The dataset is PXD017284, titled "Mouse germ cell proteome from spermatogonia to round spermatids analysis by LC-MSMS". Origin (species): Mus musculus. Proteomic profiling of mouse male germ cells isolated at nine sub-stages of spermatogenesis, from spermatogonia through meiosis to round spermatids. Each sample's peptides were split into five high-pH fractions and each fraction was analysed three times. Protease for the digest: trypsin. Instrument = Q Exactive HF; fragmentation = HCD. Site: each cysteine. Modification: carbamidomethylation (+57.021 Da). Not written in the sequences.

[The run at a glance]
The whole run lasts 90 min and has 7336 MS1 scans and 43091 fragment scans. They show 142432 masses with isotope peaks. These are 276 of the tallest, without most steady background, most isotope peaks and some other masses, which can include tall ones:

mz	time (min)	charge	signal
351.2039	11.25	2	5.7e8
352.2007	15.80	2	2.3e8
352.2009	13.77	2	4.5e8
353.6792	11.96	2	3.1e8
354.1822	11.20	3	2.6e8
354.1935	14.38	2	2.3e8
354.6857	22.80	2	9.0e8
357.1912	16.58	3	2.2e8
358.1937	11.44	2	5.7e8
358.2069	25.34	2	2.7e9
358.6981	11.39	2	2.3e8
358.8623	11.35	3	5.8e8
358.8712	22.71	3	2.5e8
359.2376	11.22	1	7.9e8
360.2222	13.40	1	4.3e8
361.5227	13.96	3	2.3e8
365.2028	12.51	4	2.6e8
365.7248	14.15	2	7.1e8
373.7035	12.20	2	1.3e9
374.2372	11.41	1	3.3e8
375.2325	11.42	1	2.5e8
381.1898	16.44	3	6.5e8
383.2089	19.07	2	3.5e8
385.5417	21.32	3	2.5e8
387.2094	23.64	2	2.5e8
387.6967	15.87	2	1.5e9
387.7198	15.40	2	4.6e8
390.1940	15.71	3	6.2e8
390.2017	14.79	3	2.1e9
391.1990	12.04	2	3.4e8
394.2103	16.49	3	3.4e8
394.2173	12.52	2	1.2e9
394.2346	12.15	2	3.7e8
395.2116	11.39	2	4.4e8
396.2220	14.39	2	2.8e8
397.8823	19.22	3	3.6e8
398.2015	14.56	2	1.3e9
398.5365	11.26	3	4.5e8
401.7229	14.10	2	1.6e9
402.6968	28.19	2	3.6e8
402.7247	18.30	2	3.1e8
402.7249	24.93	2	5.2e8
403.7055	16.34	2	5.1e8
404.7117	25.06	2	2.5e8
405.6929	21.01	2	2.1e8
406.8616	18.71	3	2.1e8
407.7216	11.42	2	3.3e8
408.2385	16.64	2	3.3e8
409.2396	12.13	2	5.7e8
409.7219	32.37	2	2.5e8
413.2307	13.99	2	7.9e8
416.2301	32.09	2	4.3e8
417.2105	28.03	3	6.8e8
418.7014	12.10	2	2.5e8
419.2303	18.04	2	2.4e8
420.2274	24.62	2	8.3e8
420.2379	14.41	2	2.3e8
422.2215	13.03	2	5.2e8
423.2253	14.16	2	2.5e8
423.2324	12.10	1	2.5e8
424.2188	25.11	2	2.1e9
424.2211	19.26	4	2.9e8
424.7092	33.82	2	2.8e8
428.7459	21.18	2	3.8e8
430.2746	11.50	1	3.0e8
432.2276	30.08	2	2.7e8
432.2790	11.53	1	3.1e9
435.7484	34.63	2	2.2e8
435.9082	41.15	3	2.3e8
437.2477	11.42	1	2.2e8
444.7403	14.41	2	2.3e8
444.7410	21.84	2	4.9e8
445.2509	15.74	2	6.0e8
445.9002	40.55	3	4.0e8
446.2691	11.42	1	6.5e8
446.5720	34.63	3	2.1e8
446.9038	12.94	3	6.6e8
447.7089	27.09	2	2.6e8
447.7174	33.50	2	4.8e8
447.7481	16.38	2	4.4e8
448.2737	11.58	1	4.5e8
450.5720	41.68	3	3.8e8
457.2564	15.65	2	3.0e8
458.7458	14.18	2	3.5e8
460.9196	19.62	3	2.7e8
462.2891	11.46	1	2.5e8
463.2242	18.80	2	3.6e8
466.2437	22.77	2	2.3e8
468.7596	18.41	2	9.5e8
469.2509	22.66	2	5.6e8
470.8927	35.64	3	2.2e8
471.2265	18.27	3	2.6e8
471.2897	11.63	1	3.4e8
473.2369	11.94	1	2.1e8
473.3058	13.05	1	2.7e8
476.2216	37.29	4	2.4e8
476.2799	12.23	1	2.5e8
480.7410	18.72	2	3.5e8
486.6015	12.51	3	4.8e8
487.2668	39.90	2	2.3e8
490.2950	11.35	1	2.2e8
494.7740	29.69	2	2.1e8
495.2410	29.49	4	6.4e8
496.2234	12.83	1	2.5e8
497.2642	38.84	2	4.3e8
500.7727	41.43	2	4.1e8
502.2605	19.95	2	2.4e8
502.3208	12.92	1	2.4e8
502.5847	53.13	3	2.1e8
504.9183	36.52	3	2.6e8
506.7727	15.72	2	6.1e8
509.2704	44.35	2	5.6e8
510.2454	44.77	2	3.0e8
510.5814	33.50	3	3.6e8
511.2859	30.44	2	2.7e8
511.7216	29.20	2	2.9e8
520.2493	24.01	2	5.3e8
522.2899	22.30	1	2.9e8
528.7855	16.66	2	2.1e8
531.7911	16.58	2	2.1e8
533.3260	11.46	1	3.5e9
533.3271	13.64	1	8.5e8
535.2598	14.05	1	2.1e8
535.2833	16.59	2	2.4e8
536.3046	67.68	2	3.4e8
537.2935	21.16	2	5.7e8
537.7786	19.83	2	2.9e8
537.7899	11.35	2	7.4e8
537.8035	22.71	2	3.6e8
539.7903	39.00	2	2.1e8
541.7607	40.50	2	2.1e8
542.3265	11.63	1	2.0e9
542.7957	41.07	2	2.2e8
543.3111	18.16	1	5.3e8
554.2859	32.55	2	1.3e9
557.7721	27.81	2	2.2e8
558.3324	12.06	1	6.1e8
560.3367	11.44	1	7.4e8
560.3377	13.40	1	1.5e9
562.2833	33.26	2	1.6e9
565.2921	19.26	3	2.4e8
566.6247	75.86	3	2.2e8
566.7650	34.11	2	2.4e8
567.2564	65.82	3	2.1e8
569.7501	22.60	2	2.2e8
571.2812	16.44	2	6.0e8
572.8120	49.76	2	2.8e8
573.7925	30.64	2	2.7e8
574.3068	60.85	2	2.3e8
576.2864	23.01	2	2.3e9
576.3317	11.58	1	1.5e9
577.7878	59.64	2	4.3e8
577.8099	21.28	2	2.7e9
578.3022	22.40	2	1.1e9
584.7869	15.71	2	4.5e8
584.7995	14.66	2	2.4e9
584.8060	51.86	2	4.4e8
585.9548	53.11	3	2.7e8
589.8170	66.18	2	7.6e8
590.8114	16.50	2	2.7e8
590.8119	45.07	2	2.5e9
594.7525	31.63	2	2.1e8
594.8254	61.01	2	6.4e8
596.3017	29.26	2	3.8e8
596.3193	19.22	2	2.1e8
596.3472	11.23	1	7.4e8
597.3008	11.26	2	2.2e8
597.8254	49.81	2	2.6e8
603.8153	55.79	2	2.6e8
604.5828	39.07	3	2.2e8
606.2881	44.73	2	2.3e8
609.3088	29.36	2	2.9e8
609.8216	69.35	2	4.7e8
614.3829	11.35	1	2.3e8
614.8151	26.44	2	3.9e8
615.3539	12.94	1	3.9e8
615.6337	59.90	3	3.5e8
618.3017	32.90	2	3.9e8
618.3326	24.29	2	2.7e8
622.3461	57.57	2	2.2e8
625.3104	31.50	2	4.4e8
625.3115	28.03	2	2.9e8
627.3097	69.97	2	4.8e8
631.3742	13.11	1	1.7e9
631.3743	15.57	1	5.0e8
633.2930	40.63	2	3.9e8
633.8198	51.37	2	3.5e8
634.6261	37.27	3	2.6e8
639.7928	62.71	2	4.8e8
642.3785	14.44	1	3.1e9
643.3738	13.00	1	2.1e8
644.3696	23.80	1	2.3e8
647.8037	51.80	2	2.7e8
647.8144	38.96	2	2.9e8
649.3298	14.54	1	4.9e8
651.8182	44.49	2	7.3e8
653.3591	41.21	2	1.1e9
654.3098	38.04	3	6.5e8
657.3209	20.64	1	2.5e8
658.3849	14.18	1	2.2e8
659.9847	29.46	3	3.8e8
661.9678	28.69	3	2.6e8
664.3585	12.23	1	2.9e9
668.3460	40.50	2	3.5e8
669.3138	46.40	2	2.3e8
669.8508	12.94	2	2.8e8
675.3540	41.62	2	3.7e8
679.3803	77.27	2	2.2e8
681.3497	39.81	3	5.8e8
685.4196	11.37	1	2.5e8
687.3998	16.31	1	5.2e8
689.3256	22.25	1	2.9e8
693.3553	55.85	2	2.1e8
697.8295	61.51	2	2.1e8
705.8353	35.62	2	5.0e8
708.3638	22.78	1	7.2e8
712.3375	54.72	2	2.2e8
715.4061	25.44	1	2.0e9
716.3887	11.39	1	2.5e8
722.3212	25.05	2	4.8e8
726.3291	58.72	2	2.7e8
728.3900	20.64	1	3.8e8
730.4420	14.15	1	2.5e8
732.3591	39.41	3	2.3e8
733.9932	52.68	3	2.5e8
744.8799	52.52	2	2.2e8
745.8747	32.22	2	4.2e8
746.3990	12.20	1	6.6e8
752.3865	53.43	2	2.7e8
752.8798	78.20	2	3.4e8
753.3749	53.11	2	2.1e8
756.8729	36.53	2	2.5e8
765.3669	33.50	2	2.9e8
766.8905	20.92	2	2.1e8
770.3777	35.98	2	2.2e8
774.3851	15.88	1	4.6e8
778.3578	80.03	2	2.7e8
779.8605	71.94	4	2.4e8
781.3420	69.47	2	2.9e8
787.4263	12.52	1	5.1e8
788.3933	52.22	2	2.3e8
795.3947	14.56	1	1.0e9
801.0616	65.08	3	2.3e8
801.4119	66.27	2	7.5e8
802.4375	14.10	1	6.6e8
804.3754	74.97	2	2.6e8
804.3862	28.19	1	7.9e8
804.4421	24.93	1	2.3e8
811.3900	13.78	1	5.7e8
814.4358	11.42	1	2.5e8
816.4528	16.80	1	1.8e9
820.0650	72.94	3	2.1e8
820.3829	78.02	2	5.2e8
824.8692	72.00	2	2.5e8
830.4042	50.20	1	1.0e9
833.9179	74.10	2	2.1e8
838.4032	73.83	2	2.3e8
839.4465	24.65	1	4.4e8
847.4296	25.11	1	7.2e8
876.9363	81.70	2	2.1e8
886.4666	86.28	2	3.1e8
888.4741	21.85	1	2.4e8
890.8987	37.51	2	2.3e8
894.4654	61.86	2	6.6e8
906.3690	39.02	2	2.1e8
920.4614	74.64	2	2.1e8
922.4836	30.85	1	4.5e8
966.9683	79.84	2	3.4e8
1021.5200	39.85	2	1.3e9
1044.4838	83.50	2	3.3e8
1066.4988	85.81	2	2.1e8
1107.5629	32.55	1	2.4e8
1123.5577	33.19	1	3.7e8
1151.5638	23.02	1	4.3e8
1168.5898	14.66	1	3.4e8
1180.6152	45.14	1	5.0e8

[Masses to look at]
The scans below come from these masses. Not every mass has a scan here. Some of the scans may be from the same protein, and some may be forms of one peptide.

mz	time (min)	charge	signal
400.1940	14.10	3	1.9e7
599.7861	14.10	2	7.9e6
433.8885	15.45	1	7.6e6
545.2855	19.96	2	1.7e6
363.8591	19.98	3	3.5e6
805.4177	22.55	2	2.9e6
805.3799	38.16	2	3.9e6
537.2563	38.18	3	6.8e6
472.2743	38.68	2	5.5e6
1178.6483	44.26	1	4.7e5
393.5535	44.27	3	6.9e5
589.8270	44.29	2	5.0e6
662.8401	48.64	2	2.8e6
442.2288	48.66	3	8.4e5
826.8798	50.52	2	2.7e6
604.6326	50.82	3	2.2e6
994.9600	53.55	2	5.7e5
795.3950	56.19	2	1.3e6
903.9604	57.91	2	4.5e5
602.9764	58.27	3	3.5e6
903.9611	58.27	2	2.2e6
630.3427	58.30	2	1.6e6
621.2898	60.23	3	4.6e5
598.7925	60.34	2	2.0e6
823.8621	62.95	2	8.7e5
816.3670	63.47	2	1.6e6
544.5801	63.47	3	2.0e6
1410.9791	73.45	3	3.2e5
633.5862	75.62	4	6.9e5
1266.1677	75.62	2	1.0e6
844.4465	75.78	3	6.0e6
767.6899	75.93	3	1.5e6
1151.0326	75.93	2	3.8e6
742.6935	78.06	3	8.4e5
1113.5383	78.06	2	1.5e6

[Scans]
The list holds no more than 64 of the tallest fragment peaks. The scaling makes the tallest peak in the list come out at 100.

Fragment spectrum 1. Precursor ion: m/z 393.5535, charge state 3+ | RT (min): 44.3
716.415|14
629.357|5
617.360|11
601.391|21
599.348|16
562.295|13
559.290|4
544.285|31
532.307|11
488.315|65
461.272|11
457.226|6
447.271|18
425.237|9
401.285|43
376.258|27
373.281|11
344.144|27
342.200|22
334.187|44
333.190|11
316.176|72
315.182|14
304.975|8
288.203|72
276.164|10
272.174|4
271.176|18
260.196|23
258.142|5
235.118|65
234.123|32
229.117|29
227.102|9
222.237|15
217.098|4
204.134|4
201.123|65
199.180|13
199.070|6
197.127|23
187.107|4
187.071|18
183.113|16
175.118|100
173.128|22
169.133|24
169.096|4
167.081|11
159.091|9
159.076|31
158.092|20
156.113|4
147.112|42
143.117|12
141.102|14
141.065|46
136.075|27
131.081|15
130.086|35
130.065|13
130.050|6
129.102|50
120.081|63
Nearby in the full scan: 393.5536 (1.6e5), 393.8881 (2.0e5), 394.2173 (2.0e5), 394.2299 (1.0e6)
Proposed peptide: HPVLDESLIR
Match probability: 0.99
Ions assigned:
- y1, 175.118
- y2, 288.203
- y3, 401.285
- y4, 488.315
- y5, 617.360
- b2, 235.118
- b3, 334.187
- b4, 447.271
- b5, 562.295
- y1-NH3, 158.092
- y2-NH3, 271.176
- y5-H2O, 599.348
- b3-H2O, 316.176
- b5-H2O, 544.285
- internal-PVLD, 425.237
- internal-VLDE, 457.226

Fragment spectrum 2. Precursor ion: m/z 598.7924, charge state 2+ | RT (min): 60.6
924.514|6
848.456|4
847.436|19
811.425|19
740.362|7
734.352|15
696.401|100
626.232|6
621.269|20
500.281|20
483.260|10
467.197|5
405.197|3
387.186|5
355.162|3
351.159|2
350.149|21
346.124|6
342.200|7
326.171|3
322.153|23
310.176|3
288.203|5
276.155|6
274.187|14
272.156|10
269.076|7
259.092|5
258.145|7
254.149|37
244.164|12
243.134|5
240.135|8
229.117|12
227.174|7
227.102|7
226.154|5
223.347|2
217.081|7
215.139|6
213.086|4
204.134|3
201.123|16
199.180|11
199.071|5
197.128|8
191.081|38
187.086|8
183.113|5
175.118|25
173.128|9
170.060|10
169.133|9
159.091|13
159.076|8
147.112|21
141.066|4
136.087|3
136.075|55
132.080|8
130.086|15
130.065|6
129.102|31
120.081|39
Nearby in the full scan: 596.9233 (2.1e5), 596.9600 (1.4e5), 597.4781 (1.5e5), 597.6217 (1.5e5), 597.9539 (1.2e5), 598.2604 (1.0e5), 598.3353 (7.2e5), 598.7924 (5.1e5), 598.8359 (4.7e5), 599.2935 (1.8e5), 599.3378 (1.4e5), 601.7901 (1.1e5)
Proposed peptide: YWLISEEEK
Match probability: 0.99
Ions assigned:
- y1, 147.112
- y2, 276.155
- y3, 405.197
- y5, 621.269
- y6, 734.352
- y7, 847.436
- b2, 350.149
- y1-H2O, 129.102
- y1-NH3, 130.086
- y2-H2O, 258.145
- y3-H2O, 387.186
- a2, 322.153
- internal-SEE, 346.124
- imm. Y, 136.075
- imm. W, 159.091
Another precursor seems to contribute: ASLLDPVPEVR [z=2] - b2 159.076, y1 175.118, y2 274.187, y4 500.281, y6 696.401, y7 811.425, y8 924.514

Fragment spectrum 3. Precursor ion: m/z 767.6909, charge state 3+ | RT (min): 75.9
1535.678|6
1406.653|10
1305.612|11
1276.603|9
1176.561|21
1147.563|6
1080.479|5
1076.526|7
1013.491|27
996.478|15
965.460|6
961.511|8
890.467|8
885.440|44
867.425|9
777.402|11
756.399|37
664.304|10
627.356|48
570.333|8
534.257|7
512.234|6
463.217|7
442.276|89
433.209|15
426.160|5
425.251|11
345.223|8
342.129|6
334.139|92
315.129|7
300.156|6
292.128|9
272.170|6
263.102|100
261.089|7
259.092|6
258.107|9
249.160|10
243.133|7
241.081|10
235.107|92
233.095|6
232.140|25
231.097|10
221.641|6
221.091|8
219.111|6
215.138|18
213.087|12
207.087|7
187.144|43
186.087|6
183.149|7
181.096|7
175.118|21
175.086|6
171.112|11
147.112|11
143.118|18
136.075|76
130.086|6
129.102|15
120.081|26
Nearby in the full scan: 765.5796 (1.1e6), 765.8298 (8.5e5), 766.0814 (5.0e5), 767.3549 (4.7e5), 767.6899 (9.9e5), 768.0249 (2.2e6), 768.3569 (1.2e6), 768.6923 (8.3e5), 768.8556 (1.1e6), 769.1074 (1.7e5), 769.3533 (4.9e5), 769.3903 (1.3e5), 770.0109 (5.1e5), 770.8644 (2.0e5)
Proposed peptide: DFAVYGLETEYQEEGQPLGR
Match probability: 0.99
Ions assigned:
- y1, 175.118
- y2, 232.140
- y3, 345.223
- y4, 442.276
- y4++, 221.641
- y5, 570.333
- y6, 627.356
- y7, 756.399
- y8, 885.440
- y9, 1013.491
- y10, 1176.561
- y11, 1305.612
- y12, 1406.653
- b2, 263.102
- b3, 334.139
- b4, 433.209
- y4-NH3, 425.251
- y8-H2O, 867.425
- a2, 235.107
- internal-AV-CO, 143.118
- internal-AV, 171.112
- internal-GQ, 186.087
- internal-ET-H2O, 213.087
- internal-LE-CO, 215.138
- internal-FA, 219.111
- internal-YG, 221.091
- internal-ET, 231.097
- internal-EE-H2O, 241.081
- internal-LE, 243.133
- internal-QE, 258.107
- internal-EE, 259.092
- internal-YQ, 292.128
- internal-GLE, 300.156
- internal-EGQ, 315.129
- internal-YGLE, 463.217
- imm. F, 120.081
- imm. Y, 136.075

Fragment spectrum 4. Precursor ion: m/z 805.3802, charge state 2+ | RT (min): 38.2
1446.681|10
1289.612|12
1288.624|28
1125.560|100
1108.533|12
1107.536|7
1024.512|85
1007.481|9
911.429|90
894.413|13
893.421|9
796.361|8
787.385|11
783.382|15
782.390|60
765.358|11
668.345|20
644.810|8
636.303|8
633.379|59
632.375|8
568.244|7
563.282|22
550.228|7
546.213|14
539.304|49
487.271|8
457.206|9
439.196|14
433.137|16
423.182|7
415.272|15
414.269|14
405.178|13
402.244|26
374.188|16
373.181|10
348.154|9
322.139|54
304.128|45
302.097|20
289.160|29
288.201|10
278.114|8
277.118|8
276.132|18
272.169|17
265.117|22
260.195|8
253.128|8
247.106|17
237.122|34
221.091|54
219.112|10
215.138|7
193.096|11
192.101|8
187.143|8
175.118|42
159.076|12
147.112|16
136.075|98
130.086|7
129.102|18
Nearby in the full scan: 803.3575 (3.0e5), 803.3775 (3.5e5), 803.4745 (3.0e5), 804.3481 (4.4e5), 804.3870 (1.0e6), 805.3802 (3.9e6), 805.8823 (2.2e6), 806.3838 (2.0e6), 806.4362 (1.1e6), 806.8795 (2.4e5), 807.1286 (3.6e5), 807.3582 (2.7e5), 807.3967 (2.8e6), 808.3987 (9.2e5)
Proposed peptide: YGTYTLENEHLNR
Match probability: 0.99
Ions assigned:
- y1, 175.118
- y2, 289.160
- y3, 402.244
- y4, 539.304
- y5, 668.345
- y6, 782.390
- y7, 911.429
- y8, 1024.512
- y9, 1125.560
- y9++, 563.282
- y10, 1288.624
- y10++, 644.810
- y12, 1446.681
- b2, 221.091
- b3, 322.139
- y6-NH3, 765.358
- y7-H2O, 893.421
- y8-NH3, 1007.481
- y9-NH3, 1108.533
- y10-NH3++, 636.303
- b3-H2O, 304.128
- a2, 193.096
- internal-GT, 159.076
- internal-TL-CO, 187.143
- internal-TL, 215.138
- internal-TY-CO, 237.122
- internal-TY-H2O, 247.106
- internal-TY, 265.117
- imm. Y, 136.075

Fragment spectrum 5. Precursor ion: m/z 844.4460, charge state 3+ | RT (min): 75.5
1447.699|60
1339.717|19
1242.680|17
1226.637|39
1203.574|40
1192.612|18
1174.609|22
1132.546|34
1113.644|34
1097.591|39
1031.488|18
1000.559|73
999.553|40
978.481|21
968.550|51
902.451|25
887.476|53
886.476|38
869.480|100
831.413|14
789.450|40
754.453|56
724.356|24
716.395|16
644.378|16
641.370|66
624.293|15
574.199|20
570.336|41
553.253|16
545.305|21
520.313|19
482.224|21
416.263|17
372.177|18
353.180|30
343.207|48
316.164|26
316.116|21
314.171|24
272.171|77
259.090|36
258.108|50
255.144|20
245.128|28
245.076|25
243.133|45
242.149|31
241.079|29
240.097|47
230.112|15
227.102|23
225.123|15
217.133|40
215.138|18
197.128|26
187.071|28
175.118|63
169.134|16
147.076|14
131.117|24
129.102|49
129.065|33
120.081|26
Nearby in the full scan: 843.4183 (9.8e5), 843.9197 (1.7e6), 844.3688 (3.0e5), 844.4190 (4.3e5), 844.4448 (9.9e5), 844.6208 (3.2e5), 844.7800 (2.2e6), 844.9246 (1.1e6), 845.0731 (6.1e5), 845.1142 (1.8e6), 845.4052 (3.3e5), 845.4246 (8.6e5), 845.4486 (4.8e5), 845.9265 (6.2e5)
Proposed peptide: EQLEAAKPEPVIEEVDLANLAPR
Match probability: 0.99
Ions assigned:
- y1, 175.118
- y2, 272.171
- y3, 343.207
- y5, 570.336
- y6, 641.370
- y7, 754.453
- y8, 869.480
- y9, 968.550
- y10, 1097.591
- y11, 1226.637
- y12, 1339.717
- b2, 258.108
- b11, 1192.612
- y2-NH3, 255.144
- b2-H2O, 240.097
- b2-NH3, 241.079
- b3-H2O, 353.180
- b4-H2O, 482.224
- b6-H2O, 624.293
- b9-H2O, 978.481
- b11-H2O, 1174.609
- a2, 230.112
- internal-PV-CO, 169.134
- internal-PV, 197.128
- internal-LE-CO, 215.138
- internal-LE-H2O, 225.123
- internal-PE, 227.102
- internal-QL, 242.149
- internal-LE, 243.133
- internal-EE, 259.090
- internal-LEA, 314.171
- internal-IEE, 372.177

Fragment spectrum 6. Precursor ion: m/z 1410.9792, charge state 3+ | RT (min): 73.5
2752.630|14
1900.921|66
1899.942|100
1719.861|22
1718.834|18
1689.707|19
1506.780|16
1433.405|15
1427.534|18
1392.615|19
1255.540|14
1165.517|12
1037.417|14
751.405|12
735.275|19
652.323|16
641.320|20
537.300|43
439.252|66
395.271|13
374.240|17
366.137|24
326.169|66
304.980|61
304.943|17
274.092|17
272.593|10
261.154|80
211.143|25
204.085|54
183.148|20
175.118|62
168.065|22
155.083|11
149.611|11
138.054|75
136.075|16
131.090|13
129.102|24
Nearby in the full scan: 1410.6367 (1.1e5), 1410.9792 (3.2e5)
Proposed peptide: not identified

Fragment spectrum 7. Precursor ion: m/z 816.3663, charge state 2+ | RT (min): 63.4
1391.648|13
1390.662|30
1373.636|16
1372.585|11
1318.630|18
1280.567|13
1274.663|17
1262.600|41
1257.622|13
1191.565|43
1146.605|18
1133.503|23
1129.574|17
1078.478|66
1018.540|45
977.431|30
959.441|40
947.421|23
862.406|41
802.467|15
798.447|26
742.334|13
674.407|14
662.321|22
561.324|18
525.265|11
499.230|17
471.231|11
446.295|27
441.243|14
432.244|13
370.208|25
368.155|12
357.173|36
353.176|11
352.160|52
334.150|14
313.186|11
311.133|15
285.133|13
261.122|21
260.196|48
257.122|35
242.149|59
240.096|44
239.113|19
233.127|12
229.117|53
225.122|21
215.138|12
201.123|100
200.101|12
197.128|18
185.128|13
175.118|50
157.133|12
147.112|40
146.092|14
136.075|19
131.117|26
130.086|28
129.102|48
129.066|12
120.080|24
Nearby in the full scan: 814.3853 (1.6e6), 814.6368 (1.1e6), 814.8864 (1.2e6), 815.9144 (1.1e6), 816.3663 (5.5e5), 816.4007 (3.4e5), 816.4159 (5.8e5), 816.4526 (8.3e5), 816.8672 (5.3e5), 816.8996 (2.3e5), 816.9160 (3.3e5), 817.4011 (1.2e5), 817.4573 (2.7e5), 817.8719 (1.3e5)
Proposed peptide: VDHFWGLDDDGDLK
Match probability: 0.99
Ions assigned:
- y1, 147.112
- y2, 260.196
- y4, 432.244
- y9, 947.421
- y10, 1133.503
- y11, 1280.567
- b3, 352.160
- b4, 499.230
- b6, 742.334
- y1-H2O, 129.102
- y1-NH3, 130.086
- b3-H2O, 334.150
- a4, 471.231
- imm. F, 120.080

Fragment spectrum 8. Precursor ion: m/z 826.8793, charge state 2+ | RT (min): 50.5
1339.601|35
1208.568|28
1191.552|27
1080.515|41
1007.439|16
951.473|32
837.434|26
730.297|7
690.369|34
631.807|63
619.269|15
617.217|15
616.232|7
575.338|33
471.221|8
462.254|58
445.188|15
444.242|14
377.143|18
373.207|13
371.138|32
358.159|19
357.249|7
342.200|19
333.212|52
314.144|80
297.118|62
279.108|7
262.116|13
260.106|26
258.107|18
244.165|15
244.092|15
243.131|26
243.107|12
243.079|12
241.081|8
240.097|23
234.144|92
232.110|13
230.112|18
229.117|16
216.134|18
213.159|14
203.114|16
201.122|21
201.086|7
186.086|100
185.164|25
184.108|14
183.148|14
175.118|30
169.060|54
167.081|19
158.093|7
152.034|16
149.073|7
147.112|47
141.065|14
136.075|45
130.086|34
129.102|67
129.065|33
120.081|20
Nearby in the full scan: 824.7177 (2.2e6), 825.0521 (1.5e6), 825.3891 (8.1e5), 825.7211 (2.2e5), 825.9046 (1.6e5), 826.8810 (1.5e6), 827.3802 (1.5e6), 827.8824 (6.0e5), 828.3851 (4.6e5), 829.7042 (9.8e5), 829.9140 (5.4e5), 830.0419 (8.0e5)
Proposed peptide: GQQMQENFDIEVSK
Match probability: 0.99
Ions assigned:
- y1, 147.112
- y2, 234.144
- y3, 333.212
- y4, 462.254
- y5, 575.338
- y6, 690.369
- y7, 837.434
- y8, 951.473
- y9, 1080.515
- y10, 1208.568
- b2, 186.086
- b3, 314.144
- b4, 445.188
- y1-H2O, 129.102
- y1-NH3, 130.086
- y2-H2O, 216.134
- y4-H2O, 444.242
- y10-NH3, 1191.552
- b2-NH3, 169.060
- b3-NH3, 297.118
- a2, 158.093
- internal-DI-CO, 201.122
- internal-DI, 229.117
- internal-QE-CO, 230.112
- internal-QM-CO, 232.110
- internal-QE-H2O, 240.097
- internal-IE, 243.131
- internal-EN, 244.092
- internal-QE, 258.107
- internal-QM, 260.106
- internal-NF, 262.116
- internal-IEV, 342.200
- internal-DIE, 358.159
- internal-NFD, 377.143
- imm. F, 120.081

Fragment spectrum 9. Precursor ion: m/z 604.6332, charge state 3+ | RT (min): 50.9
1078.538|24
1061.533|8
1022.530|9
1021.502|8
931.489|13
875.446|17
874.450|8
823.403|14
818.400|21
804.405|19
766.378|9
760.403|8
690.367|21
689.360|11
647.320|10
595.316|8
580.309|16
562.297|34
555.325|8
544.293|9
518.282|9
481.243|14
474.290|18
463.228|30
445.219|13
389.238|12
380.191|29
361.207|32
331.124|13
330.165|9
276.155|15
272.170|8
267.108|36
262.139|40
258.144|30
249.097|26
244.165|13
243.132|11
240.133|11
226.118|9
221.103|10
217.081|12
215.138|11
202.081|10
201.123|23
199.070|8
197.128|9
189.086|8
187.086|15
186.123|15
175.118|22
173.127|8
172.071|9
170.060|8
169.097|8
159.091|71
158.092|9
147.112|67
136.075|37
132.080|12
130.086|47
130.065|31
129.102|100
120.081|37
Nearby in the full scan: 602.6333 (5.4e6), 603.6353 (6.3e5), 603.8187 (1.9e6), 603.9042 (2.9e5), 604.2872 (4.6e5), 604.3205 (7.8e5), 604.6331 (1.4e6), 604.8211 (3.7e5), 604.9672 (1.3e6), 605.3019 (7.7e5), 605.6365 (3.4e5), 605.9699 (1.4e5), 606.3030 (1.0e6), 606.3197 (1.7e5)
Proposed peptide: EHLTVWGNANSEIVDK
Match probability: 0.99
Ions assigned:
- y1, 147.112
- y2, 262.139
- y3, 361.207
- y4, 474.290
- y6, 690.367
- y7, 804.405
- y8, 875.446
- b2, 267.108
- b3, 380.191
- b4, 481.243
- b5, 580.309
- b6, 766.378
- b7, 823.403
- y1-H2O, 129.102
- y1-NH3, 130.086
- b2-H2O, 249.097
- b4-H2O, 463.228
- b5-H2O, 562.297
- internal-GN, 172.071
- internal-TV-CO, 173.127
- internal-SE-CO, 189.086
- internal-LT-H2O, 197.128
- internal-SE-H2O, 199.070
- internal-TV, 201.123
- internal-NS, 202.081
- internal-LT, 215.138
- internal-SE, 217.081
- internal-EI, 243.132
- internal-SEI, 330.165
- internal-NSE, 331.124
- imm. W, 159.091

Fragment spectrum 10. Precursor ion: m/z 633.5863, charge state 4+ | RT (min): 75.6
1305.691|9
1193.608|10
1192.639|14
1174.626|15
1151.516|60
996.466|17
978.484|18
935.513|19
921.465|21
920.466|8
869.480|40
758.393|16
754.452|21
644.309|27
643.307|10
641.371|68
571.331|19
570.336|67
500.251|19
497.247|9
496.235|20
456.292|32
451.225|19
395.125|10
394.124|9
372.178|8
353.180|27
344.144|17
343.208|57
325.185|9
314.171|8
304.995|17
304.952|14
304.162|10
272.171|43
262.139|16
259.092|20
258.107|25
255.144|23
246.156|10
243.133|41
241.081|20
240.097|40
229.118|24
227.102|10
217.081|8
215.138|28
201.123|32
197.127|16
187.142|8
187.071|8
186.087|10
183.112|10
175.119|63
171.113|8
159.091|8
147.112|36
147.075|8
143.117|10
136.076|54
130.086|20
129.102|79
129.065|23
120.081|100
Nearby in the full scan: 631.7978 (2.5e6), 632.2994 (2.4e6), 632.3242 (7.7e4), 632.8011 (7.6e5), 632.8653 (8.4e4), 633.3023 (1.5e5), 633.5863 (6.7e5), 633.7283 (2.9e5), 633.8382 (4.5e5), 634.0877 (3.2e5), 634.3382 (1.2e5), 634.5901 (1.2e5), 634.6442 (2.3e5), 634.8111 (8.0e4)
The same neutral mass as scan 5, in a different charge state and at about the same time. The peaks in common include scan 5's b2, y1, y2, y3, y5, y6, y7 and y8.
Proposed peptide: EQLEAAKPEPVIEEVDLANLAPR
Match probability: 0.99
Ions assigned:
- y1, 175.119
- y2, 272.171
- y3, 343.208
- y4, 456.292
- y5, 570.336
- y6, 641.371
- y7, 754.452
- y8, 869.480
- b2, 258.107
- b12, 1305.691
- y2-NH3, 255.144
- b2-H2O, 240.097
- b2-NH3, 241.081
- b3-H2O, 353.180
- b9-H2O, 978.484
- internal-LEA, 314.171
- internal-EVD, 344.144
- internal-IEE, 372.178

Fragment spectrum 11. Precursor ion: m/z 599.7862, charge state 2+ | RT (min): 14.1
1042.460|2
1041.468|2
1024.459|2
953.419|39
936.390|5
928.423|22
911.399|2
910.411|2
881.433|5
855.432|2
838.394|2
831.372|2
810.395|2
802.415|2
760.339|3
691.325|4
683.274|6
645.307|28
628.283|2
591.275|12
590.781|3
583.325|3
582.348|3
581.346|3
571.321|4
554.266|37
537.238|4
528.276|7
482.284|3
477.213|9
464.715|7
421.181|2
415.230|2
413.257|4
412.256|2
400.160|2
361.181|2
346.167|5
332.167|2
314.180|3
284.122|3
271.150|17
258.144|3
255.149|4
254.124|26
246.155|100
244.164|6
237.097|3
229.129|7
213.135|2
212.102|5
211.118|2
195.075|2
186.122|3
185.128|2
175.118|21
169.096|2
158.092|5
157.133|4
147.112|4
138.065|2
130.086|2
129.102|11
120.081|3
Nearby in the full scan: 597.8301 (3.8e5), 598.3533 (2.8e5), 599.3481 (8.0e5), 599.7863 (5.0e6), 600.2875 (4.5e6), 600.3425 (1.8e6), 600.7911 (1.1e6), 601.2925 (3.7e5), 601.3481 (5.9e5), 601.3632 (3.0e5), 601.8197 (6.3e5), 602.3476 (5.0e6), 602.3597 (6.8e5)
Proposed peptide: NRPADHFDAR
Match probability: 0.99
Ions assigned:
- y1, 175.118
- y2, 246.155
- y3, 361.181
- y5, 645.307
- y6, 760.339
- y7, 831.372
- y8, 928.423
- y8++, 464.715
- b2, 271.150
- b5, 554.266
- b6, 691.325
- b6++, 346.167
- b7, 838.394
- b8, 953.419
- b8++, 477.213
- b9, 1024.459
- y1-NH3, 158.092
- y2-NH3, 229.129
- y5-NH3, 628.283
- y8-H2O, 910.411
- y8-NH3, 911.399
- b2-NH3, 254.124
- b5-NH3, 537.238
- b8-NH3, 936.390
- a7, 810.395
- precursor-H2O++, 590.781
- precursor-NH3++, 591.275
- internal-PA, 169.096
- internal-PAD, 284.122
- internal-DHF, 400.160
- internal-PADH, 421.181
- internal-PADHFD, 683.274
- imm. F, 120.081

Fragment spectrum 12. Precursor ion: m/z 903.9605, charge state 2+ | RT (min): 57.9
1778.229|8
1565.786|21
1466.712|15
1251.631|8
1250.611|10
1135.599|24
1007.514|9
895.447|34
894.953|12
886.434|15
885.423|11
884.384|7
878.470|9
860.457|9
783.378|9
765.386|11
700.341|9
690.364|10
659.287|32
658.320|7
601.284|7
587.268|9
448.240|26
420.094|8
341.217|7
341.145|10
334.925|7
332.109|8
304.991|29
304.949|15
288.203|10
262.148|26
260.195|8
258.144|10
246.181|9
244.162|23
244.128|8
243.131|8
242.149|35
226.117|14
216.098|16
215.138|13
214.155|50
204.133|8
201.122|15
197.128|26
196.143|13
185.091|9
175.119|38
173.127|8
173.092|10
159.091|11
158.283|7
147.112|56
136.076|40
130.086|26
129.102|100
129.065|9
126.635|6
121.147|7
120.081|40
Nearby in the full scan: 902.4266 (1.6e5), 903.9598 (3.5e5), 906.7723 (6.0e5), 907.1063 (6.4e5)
Proposed peptide: QIVSEDKELFNLESR
Match probability: 0.99
Ions assigned:
- y1, 175.119
- y2, 262.148
- y6, 765.386
- y7, 878.470
- y8, 1007.514
- y9, 1135.599
- y12, 1466.712
- y13, 1565.786
- b2, 242.149
- b3, 341.217
- y5-NH3, 601.284
- y7-H2O, 860.457
- b7-NH3, 783.378
- a2, 214.155
- precursor-H2O++, 894.953
- precursor-NH3++, 895.447
- internal-SED, 332.109
- imm. F, 120.081

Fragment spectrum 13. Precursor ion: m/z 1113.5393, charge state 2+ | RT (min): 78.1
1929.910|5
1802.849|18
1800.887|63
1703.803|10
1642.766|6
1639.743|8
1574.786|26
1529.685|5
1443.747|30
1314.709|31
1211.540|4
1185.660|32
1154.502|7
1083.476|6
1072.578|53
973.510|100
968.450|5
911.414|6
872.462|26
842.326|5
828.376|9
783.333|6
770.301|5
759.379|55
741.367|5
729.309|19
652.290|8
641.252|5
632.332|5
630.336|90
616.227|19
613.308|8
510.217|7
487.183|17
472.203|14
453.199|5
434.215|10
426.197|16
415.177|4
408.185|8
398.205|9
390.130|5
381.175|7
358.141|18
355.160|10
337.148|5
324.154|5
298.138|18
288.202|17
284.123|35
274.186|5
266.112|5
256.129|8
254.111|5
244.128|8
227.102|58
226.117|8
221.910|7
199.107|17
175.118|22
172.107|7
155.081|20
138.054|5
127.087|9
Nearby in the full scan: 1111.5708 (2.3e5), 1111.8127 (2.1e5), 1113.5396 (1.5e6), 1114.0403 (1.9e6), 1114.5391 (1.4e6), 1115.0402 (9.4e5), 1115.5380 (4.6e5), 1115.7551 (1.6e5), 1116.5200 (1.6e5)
Proposed peptide: AAGPEPEMEELVTIEPVCVR
Match probability: 0.99
Ions assigned:
- y1, 175.118
- y2, 274.186
- y3, 434.215
- y5, 630.336
- y6, 759.379
- y7, 872.462
- y8, 973.510
- y9, 1072.578
- y10, 1185.660
- y11, 1314.709
- y12, 1443.747
- y13, 1574.786
- y15, 1800.887
- y16, 1929.910
- b5, 426.197
- b7, 652.290
- b8, 783.333
- b11, 1154.502
- y5-NH3, 613.308
- y6-H2O, 741.367
- b5-H2O, 408.185
- a3, 172.107
- a5, 398.205
- internal-GP-CO, 127.087
- internal-GP, 155.081
- internal-PE-CO, 199.107
- internal-AGP, 226.117
- internal-PE, 227.102
- internal-GPE-H2O, 266.112
- internal-GPE, 284.123
- internal-PEP, 324.154
- internal-AGPE, 355.160
- internal-PEM, 358.141
- internal-GPEP, 381.175
- internal-EME, 390.130
- internal-PEPE, 453.199
- internal-EPEM, 487.183
- internal-PEMEE, 616.227
- internal-PEMEEL, 729.309

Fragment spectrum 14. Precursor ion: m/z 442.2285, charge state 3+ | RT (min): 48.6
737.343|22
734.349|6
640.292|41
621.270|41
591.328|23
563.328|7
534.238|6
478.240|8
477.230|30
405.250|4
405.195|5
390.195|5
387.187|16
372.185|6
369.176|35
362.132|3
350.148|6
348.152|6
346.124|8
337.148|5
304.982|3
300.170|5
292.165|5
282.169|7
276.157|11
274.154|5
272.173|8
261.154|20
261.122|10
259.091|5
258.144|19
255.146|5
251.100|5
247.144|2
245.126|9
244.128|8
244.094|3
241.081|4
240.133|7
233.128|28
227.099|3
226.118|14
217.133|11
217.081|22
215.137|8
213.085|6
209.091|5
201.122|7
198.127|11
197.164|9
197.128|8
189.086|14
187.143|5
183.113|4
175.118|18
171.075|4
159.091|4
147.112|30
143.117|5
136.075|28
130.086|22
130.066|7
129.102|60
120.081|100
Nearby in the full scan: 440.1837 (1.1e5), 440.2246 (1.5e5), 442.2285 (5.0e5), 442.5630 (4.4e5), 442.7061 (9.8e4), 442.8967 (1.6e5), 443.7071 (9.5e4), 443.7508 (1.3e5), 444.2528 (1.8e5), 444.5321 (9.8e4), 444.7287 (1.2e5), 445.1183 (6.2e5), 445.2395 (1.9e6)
Relative to scan 2, the neutral mass is about 128.09 Da heavier. Recurring here: scan 2's y1, y2, y3, y5 and y6. Shifted by that mass: that scan's b2 to 478.240 (b3 here).
Proposed peptide: KYWLISEEEK
Match probability: 0.99
Ions assigned:
- y1, 147.112
- y2, 276.157
- y3, 405.195
- y4, 534.238
- y5, 621.270
- y6, 734.349
- b2, 292.165
- b3, 478.240
- b4, 591.328
- y1-H2O, 129.102
- y1-NH3, 130.086
- y2-H2O, 258.144
- y2-NH3++, 130.066
- y3-H2O, 387.187
- b2-H2O, 274.154
- a4, 563.328
- internal-SEE, 346.124
- imm. Y, 136.075
- imm. W, 159.091

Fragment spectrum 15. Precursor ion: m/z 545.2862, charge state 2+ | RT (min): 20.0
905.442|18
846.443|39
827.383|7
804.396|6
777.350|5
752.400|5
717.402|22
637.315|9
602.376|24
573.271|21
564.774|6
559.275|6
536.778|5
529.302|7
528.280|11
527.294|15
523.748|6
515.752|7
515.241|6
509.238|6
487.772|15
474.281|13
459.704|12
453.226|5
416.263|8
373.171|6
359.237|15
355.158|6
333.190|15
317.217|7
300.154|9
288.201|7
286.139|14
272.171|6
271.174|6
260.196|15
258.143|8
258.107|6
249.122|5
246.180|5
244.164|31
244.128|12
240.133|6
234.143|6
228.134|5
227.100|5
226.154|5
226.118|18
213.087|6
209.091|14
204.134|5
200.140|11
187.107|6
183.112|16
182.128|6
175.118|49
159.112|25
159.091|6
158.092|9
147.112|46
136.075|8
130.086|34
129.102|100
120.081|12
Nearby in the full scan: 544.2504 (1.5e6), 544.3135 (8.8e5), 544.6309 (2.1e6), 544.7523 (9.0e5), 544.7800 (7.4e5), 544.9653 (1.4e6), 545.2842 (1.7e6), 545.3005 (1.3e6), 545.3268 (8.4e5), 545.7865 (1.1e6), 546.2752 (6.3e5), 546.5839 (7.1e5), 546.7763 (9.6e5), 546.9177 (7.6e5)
Proposed peptide: DKEDKWIR
Match probability: 0.99
Ions assigned:
- y1, 175.118
- y2, 288.201
- y3, 474.281
- y4, 602.376
- y5, 717.402
- y6, 846.443
- y7++, 487.772
- b2, 244.128
- b3, 373.171
- y1-NH3, 158.092
- y2-NH3, 271.174
- b2-H2O, 226.118
- b2-NH3, 227.100
- b3-H2O, 355.158
- precursor-NH3++, 536.778
- imm. W, 159.091

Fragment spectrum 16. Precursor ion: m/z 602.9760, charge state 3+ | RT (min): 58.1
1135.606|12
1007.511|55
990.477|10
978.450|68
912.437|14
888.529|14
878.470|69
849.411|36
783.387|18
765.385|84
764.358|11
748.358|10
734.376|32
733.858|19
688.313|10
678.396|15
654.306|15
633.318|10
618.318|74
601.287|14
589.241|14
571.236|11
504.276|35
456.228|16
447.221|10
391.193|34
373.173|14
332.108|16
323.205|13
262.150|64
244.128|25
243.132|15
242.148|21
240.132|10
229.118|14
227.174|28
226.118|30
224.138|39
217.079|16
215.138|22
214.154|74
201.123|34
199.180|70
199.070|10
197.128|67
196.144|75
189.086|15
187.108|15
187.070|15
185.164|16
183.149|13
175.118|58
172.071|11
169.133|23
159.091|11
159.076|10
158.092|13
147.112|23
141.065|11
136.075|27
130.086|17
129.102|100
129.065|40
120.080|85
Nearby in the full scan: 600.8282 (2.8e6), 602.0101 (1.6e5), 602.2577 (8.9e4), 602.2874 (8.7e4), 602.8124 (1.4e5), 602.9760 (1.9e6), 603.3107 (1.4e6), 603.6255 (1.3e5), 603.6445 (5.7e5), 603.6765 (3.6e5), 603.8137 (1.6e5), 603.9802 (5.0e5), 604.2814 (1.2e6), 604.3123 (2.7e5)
Same neutral mass as scan 12, in a different charge state and at about the same time. Recurring here: that scan's b2, y1, y2, y6, y7, y8 and y9.
Proposed peptide: QIVSEDKELFNLESR
Match probability: 0.99
Ions assigned:
- y1, 175.118
- y2, 262.150
- y3, 391.193
- y4, 504.276
- y5, 618.318
- y6, 765.385
- y7, 878.470
- y8, 1007.511
- y9, 1135.606
- y12++, 733.858
- y13++, 783.387
- b2, 242.148
- y1-NH3, 158.092
- y4-NH3++, 244.128
- y5-NH3, 601.287
- y6-NH3, 748.358
- y8-NH3, 990.477
- b2-H2O, 224.138
- b3-H2O, 323.205
- b6-H2O, 654.306
- b8-H2O++, 456.228
- a2, 214.154
- internal-VS, 187.108
- internal-SE-CO, 189.086
- internal-SE-H2O, 199.070
- internal-EL-CO, 215.138
- internal-SE, 217.079
- internal-EL, 243.132
- internal-SED, 332.108
- internal-EDK, 373.173
- imm. F, 120.080

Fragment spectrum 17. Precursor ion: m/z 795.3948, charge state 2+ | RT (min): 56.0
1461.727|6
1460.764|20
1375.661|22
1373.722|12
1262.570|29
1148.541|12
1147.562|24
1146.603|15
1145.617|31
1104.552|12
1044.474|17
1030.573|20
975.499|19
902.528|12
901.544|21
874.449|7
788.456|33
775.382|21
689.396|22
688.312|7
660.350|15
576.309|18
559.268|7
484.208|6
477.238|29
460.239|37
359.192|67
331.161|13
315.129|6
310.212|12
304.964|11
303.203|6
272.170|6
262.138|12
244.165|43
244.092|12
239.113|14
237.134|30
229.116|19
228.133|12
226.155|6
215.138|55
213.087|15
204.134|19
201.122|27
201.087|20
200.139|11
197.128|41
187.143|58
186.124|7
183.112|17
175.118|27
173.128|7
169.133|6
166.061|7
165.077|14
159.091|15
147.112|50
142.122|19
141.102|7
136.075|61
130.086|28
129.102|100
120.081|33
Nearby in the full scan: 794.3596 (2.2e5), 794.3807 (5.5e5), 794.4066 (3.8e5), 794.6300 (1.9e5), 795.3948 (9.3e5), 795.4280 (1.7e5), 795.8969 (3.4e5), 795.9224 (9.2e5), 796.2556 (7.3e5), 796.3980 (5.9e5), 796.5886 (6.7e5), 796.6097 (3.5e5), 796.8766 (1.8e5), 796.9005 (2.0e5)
Proposed peptide: LTLDGDTVDSITPDK
Match probability: 0.99
Ions assigned:
- y1, 147.112
- y2, 262.138
- y3, 359.192
- y4, 460.239
- y6, 660.350
- y7, 775.382
- y8, 874.449
- y9, 975.499
- y12, 1262.570
- y13, 1375.661
- b2, 215.138
- y1-H2O, 129.102
- y1-NH3, 130.086
- b2-H2O, 197.128
- b3-H2O, 310.212
- a2, 187.143

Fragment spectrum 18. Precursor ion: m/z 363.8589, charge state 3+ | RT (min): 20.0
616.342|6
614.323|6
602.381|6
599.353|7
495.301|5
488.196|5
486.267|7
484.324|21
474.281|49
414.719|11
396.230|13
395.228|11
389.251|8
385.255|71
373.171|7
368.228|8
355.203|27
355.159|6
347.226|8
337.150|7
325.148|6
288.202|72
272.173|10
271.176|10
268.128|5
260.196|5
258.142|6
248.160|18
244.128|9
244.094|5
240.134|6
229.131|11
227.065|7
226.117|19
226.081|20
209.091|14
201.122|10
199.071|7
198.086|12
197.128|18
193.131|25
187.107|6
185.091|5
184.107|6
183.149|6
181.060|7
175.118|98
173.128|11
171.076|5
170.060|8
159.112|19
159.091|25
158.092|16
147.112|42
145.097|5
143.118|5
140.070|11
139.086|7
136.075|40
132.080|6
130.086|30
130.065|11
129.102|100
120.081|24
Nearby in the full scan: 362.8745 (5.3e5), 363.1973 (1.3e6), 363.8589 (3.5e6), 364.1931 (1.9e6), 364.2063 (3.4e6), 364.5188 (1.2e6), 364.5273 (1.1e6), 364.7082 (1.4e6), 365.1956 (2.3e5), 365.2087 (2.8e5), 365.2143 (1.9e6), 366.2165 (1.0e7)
The same neutral mass as scan 15, at another charge and at about the same time. The peaks in common include that scan's b2, b3, y1, y2, y3 and y4.
Proposed peptide: DKEDKWIR
Match probability: 0.98
Ions assigned:
- y1, 175.118
- y2, 288.202
- y3, 474.281
- y4, 602.381
- b2, 244.128
- b3, 373.171
- b4, 488.196
- y1-NH3, 158.092
- y2-NH3, 271.176
- y3-NH3++, 229.131
- y6-H2O++, 414.719
- b2-H2O, 226.117
- b3-H2O, 355.159
- imm. W, 159.091

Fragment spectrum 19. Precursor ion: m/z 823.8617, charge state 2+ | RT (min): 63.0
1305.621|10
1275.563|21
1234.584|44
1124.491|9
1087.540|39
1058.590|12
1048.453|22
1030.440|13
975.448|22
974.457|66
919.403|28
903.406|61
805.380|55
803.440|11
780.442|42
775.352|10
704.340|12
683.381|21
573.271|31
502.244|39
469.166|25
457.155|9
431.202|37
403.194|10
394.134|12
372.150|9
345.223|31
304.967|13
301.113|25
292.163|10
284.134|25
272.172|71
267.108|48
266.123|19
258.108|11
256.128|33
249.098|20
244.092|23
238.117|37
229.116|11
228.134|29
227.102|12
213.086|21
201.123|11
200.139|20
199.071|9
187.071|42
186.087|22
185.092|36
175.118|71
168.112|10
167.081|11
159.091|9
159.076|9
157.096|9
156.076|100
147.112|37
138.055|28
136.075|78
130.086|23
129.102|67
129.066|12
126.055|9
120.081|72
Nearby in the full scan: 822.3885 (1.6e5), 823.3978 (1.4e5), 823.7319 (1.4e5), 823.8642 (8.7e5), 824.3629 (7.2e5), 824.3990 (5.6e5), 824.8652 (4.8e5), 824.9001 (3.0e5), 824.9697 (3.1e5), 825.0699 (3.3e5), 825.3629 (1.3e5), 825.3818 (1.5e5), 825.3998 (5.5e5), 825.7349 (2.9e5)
Proposed peptide: GGAGENLENTMAAFQH
Match probability: 0.99
Ions assigned:
- y1, 156.076
- y2, 284.134
- y3, 431.202
- y4, 502.244
- y5, 573.271
- y7, 805.380
- y8, 919.403
- y9, 1048.453
- y11, 1275.563
- b3, 186.087
- b5, 372.150
- y2-H2O, 266.123
- y2-NH3, 267.108
- y9-H2O, 1030.440
- b6-NH3, 469.166
- internal-AGE, 258.108
- internal-GEN, 301.113
- imm. F, 120.081

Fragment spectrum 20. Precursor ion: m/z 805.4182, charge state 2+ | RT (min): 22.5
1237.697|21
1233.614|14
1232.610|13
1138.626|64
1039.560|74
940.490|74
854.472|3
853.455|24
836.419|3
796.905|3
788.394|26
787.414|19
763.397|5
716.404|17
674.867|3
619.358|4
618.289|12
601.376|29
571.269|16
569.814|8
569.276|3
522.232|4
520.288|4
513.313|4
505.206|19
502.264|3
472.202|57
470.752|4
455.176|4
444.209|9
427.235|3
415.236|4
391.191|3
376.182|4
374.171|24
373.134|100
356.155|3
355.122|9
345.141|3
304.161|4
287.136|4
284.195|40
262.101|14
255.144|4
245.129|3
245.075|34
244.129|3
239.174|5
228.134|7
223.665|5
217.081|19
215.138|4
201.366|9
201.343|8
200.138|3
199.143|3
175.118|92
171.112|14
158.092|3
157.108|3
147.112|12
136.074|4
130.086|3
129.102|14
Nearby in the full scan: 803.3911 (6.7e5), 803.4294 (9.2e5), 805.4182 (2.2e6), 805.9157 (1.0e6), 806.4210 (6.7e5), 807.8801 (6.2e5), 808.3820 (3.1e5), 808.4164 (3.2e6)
Proposed peptide: DEQVVVSHDANLKR
Match probability: 0.99
Ions assigned:
- y1, 175.118
- y5, 601.376
- y6, 716.404
- y7, 853.455
- y7++, 427.235
- y8, 940.490
- y8++, 470.752
- y9, 1039.560
- y9++, 520.288
- y10, 1138.626
- y10++, 569.814
- y11, 1237.697
- y11++, 619.358
- b2, 245.075
- b3, 373.134
- b4, 472.202
- b5, 571.269
- y1-H2O, 157.108
- y1-NH3, 158.092
- y4-NH3, 513.313
- y12-NH3++, 674.867
- b3-H2O, 355.122
- b4-NH3, 455.176
- a2, 217.081
- a3, 345.141
- a4, 444.209
- precursor-NH3++, 796.905
- internal-VV, 199.143
- internal-QV-CO, 200.138
- internal-QV, 228.134

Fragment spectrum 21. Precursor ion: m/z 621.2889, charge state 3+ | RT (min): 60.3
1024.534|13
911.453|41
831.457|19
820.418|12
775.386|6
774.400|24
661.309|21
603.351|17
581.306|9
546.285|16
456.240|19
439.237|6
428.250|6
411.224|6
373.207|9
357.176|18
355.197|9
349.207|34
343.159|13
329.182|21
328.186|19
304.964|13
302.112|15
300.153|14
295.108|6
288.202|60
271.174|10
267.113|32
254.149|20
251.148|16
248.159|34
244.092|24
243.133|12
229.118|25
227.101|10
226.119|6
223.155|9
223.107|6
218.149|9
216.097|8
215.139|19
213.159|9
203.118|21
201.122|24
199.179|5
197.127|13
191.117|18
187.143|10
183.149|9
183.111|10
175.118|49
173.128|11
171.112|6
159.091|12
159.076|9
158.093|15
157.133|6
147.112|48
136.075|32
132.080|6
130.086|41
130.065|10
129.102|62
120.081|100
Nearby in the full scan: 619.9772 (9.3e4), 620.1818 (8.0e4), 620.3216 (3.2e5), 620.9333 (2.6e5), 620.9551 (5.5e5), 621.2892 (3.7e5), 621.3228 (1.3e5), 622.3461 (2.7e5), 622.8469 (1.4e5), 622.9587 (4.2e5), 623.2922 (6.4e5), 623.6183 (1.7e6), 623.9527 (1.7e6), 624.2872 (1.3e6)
Proposed peptide: M[Oxidation]FFEEHLHLDEEIR with an M+1 precursor
Match probability: 0.99
Ions assigned:
- y1, 175.118
- y2, 288.202
- y4, 546.285
- y5, 661.309
- y6, 774.400
- y7, 911.453
- y7++, 456.240
- y8, 1024.534
- y9++, 581.306
- b2, 295.108
- y1-NH3, 158.093
- y2-NH3, 271.174
- a2, 267.113
- imm. F, 120.081

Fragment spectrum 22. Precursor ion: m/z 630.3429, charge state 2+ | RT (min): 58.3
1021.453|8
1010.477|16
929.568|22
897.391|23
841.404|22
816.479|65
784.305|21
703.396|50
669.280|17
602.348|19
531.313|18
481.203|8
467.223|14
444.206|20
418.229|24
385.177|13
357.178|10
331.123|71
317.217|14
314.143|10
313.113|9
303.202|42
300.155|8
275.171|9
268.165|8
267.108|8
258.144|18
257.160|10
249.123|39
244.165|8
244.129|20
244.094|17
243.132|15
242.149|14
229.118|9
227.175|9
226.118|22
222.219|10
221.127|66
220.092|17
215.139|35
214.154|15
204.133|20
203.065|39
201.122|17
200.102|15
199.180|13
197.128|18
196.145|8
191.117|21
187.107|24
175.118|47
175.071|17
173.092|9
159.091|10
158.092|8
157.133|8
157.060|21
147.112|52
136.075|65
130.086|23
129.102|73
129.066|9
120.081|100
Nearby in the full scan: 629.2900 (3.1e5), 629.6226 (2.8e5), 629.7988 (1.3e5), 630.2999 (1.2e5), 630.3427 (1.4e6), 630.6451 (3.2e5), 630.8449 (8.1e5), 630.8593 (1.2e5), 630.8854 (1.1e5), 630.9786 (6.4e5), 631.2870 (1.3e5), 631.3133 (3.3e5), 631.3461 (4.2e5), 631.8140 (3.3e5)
Proposed peptide: SDQIITAIN[Deamidated]GVK
Match probability: 0.99
Ions assigned:
- y1, 147.112
- y3, 303.202
- y4, 418.229
- y5, 531.313
- y6, 602.348
- y7, 703.396
- y8, 816.479
- y9, 929.568
- b2, 203.065
- b3, 331.123
- b4, 444.206
- y1-H2O, 129.102
- y1-NH3, 130.086
- b3-H2O, 313.113
- a2, 175.071
- internal-AIN[Deamidated], 300.155
- internal-DQI, 357.178

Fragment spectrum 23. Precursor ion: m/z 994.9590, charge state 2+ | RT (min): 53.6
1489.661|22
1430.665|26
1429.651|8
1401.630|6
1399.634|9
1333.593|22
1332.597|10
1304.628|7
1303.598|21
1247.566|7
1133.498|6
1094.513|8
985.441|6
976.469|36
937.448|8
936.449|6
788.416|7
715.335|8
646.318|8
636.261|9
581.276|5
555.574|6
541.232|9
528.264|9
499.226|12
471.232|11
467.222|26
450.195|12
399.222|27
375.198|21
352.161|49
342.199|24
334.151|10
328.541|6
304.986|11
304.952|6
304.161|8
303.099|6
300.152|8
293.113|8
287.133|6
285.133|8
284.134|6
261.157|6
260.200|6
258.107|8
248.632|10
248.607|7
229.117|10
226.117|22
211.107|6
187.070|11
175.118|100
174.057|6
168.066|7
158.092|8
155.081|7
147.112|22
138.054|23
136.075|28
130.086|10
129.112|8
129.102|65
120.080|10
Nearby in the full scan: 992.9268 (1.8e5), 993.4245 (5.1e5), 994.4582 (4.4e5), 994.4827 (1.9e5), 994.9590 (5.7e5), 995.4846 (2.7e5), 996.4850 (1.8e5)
Proposed peptide: VDHFWGLDDDGDLKGGNK with an M+1 precursor
Match probability: 0.90
Ions assigned:
- y1, 147.112
- y2, 261.157
- y4, 375.198
- y8, 788.416
- y11, 1133.498
- y13, 1303.598
- y14, 1489.661
- b3, 352.161
- b4, 499.226
- y1-H2O, 129.102
- y1-NH3, 130.086
- b3-H2O, 334.151
- a4, 471.232
- precursor-H2O++, 985.441
- imm. F, 120.080

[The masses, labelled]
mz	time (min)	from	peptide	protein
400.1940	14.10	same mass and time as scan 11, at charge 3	NRPADHFDAR	Adi1
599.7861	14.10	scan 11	NRPADHFDAR	Adi1
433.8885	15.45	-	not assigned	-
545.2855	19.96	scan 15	DKEDKWIR	Adi1
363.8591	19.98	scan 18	DKEDKWIR	Adi1
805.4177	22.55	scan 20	DEQVVVSHDANLKR	Gdpd1
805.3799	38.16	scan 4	YGTYTLENEHLNR	Vti1b
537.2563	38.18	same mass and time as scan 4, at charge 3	YGTYTLENEHLNR	Vti1b
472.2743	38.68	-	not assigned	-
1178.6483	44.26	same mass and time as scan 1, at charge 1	HPVLDESLIR	Sun1
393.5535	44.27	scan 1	HPVLDESLIR	Sun1
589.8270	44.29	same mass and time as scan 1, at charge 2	HPVLDESLIR	Sun1
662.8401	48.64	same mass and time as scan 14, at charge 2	KYWLISEEEK	Fbxo3
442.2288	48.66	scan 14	KYWLISEEEK	Fbxo3
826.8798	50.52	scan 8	GQQMQENFDIEVSK	Ddhd1
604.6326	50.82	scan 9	EHLTVWGNANSEIVDK	Gdpd1
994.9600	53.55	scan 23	VDHFWGLDDDGDLKGGNK with an M+1 precursor	Sun1
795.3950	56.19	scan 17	LTLDGDTVDSITPDK	Ddhd1
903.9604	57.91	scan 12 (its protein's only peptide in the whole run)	QIVSEDKELFNLESR	Mis18a (rests on one peptide)
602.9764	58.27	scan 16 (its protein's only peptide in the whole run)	QIVSEDKELFNLESR	Mis18a (rests on one peptide)
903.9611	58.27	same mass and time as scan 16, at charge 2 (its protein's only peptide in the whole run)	QIVSEDKELFNLESR	Mis18a (rests on one peptide)
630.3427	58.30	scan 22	SDQIITAIN[Deamidated]GVK	Pnpt1
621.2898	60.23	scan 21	M[Oxidation]FFEEHLHLDEEIR with an M+1 precursor	Adi1
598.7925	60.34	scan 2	YWLISEEEK	Fbxo3
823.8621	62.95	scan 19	GGAGENLENTMAAFQH	Gdpd1
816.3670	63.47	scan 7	VDHFWGLDDDGDLK	Sun1
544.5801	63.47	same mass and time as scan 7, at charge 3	VDHFWGLDDDGDLK	Sun1
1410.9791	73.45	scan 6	not assigned	-
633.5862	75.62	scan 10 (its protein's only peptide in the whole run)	EQLEAAKPEPVIEEVDLANLAPR	Ccdc12 (rests on one peptide)
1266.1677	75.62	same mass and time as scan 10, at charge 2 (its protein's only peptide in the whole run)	EQLEAAKPEPVIEEVDLANLAPR	Ccdc12 (rests on one peptide)
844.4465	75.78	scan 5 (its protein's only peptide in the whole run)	EQLEAAKPEPVIEEVDLANLAPR	Ccdc12 (rests on one peptide)
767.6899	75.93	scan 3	DFAVYGLETEYQEEGQPLGR	Sun1
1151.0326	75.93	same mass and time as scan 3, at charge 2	DFAVYGLETEYQEEGQPLGR	Sun1
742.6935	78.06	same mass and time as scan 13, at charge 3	AAGPEPEMEELVTIEPVCVR	Ddhd1
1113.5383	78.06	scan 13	AAGPEPEMEELVTIEPVCVR	Ddhd1

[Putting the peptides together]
- Scans 1, 3, 7 and 23: 4 peptides of SUN domain-containing protein 1 (Sun1, Q9D666). These scans cover residues 133-142, 147-164 and 841-860 of its 913 residues.
- Scans 2 and 14: 2 peptides of F-box only protein 3 (Fbxo3, Q9DC63). These scans cover residues 59-68 of its 480 residues.
- Scans 8, 13 and 17: 3 peptides of DDHD domain containing 1 (Ddhd1, F8WIJ5). These scans cover residues 225-244, 302-315 and 479-493 of its 918 residues.
- Scans 9, 19 and 20: 3 peptides of Lysophospholipase D GDPD1 (Gdpd1, Q9CRY7). These scans cover residues 47-62, 80-93 and 173-188 of its 314 residues.
- Scans 11, 15, 18 and 21: 3 peptides of Acireductone dioxygenase (Adi1, Q99JT9). These scans cover residues 83-96, 109-116 and 159-168 of its 179 residues.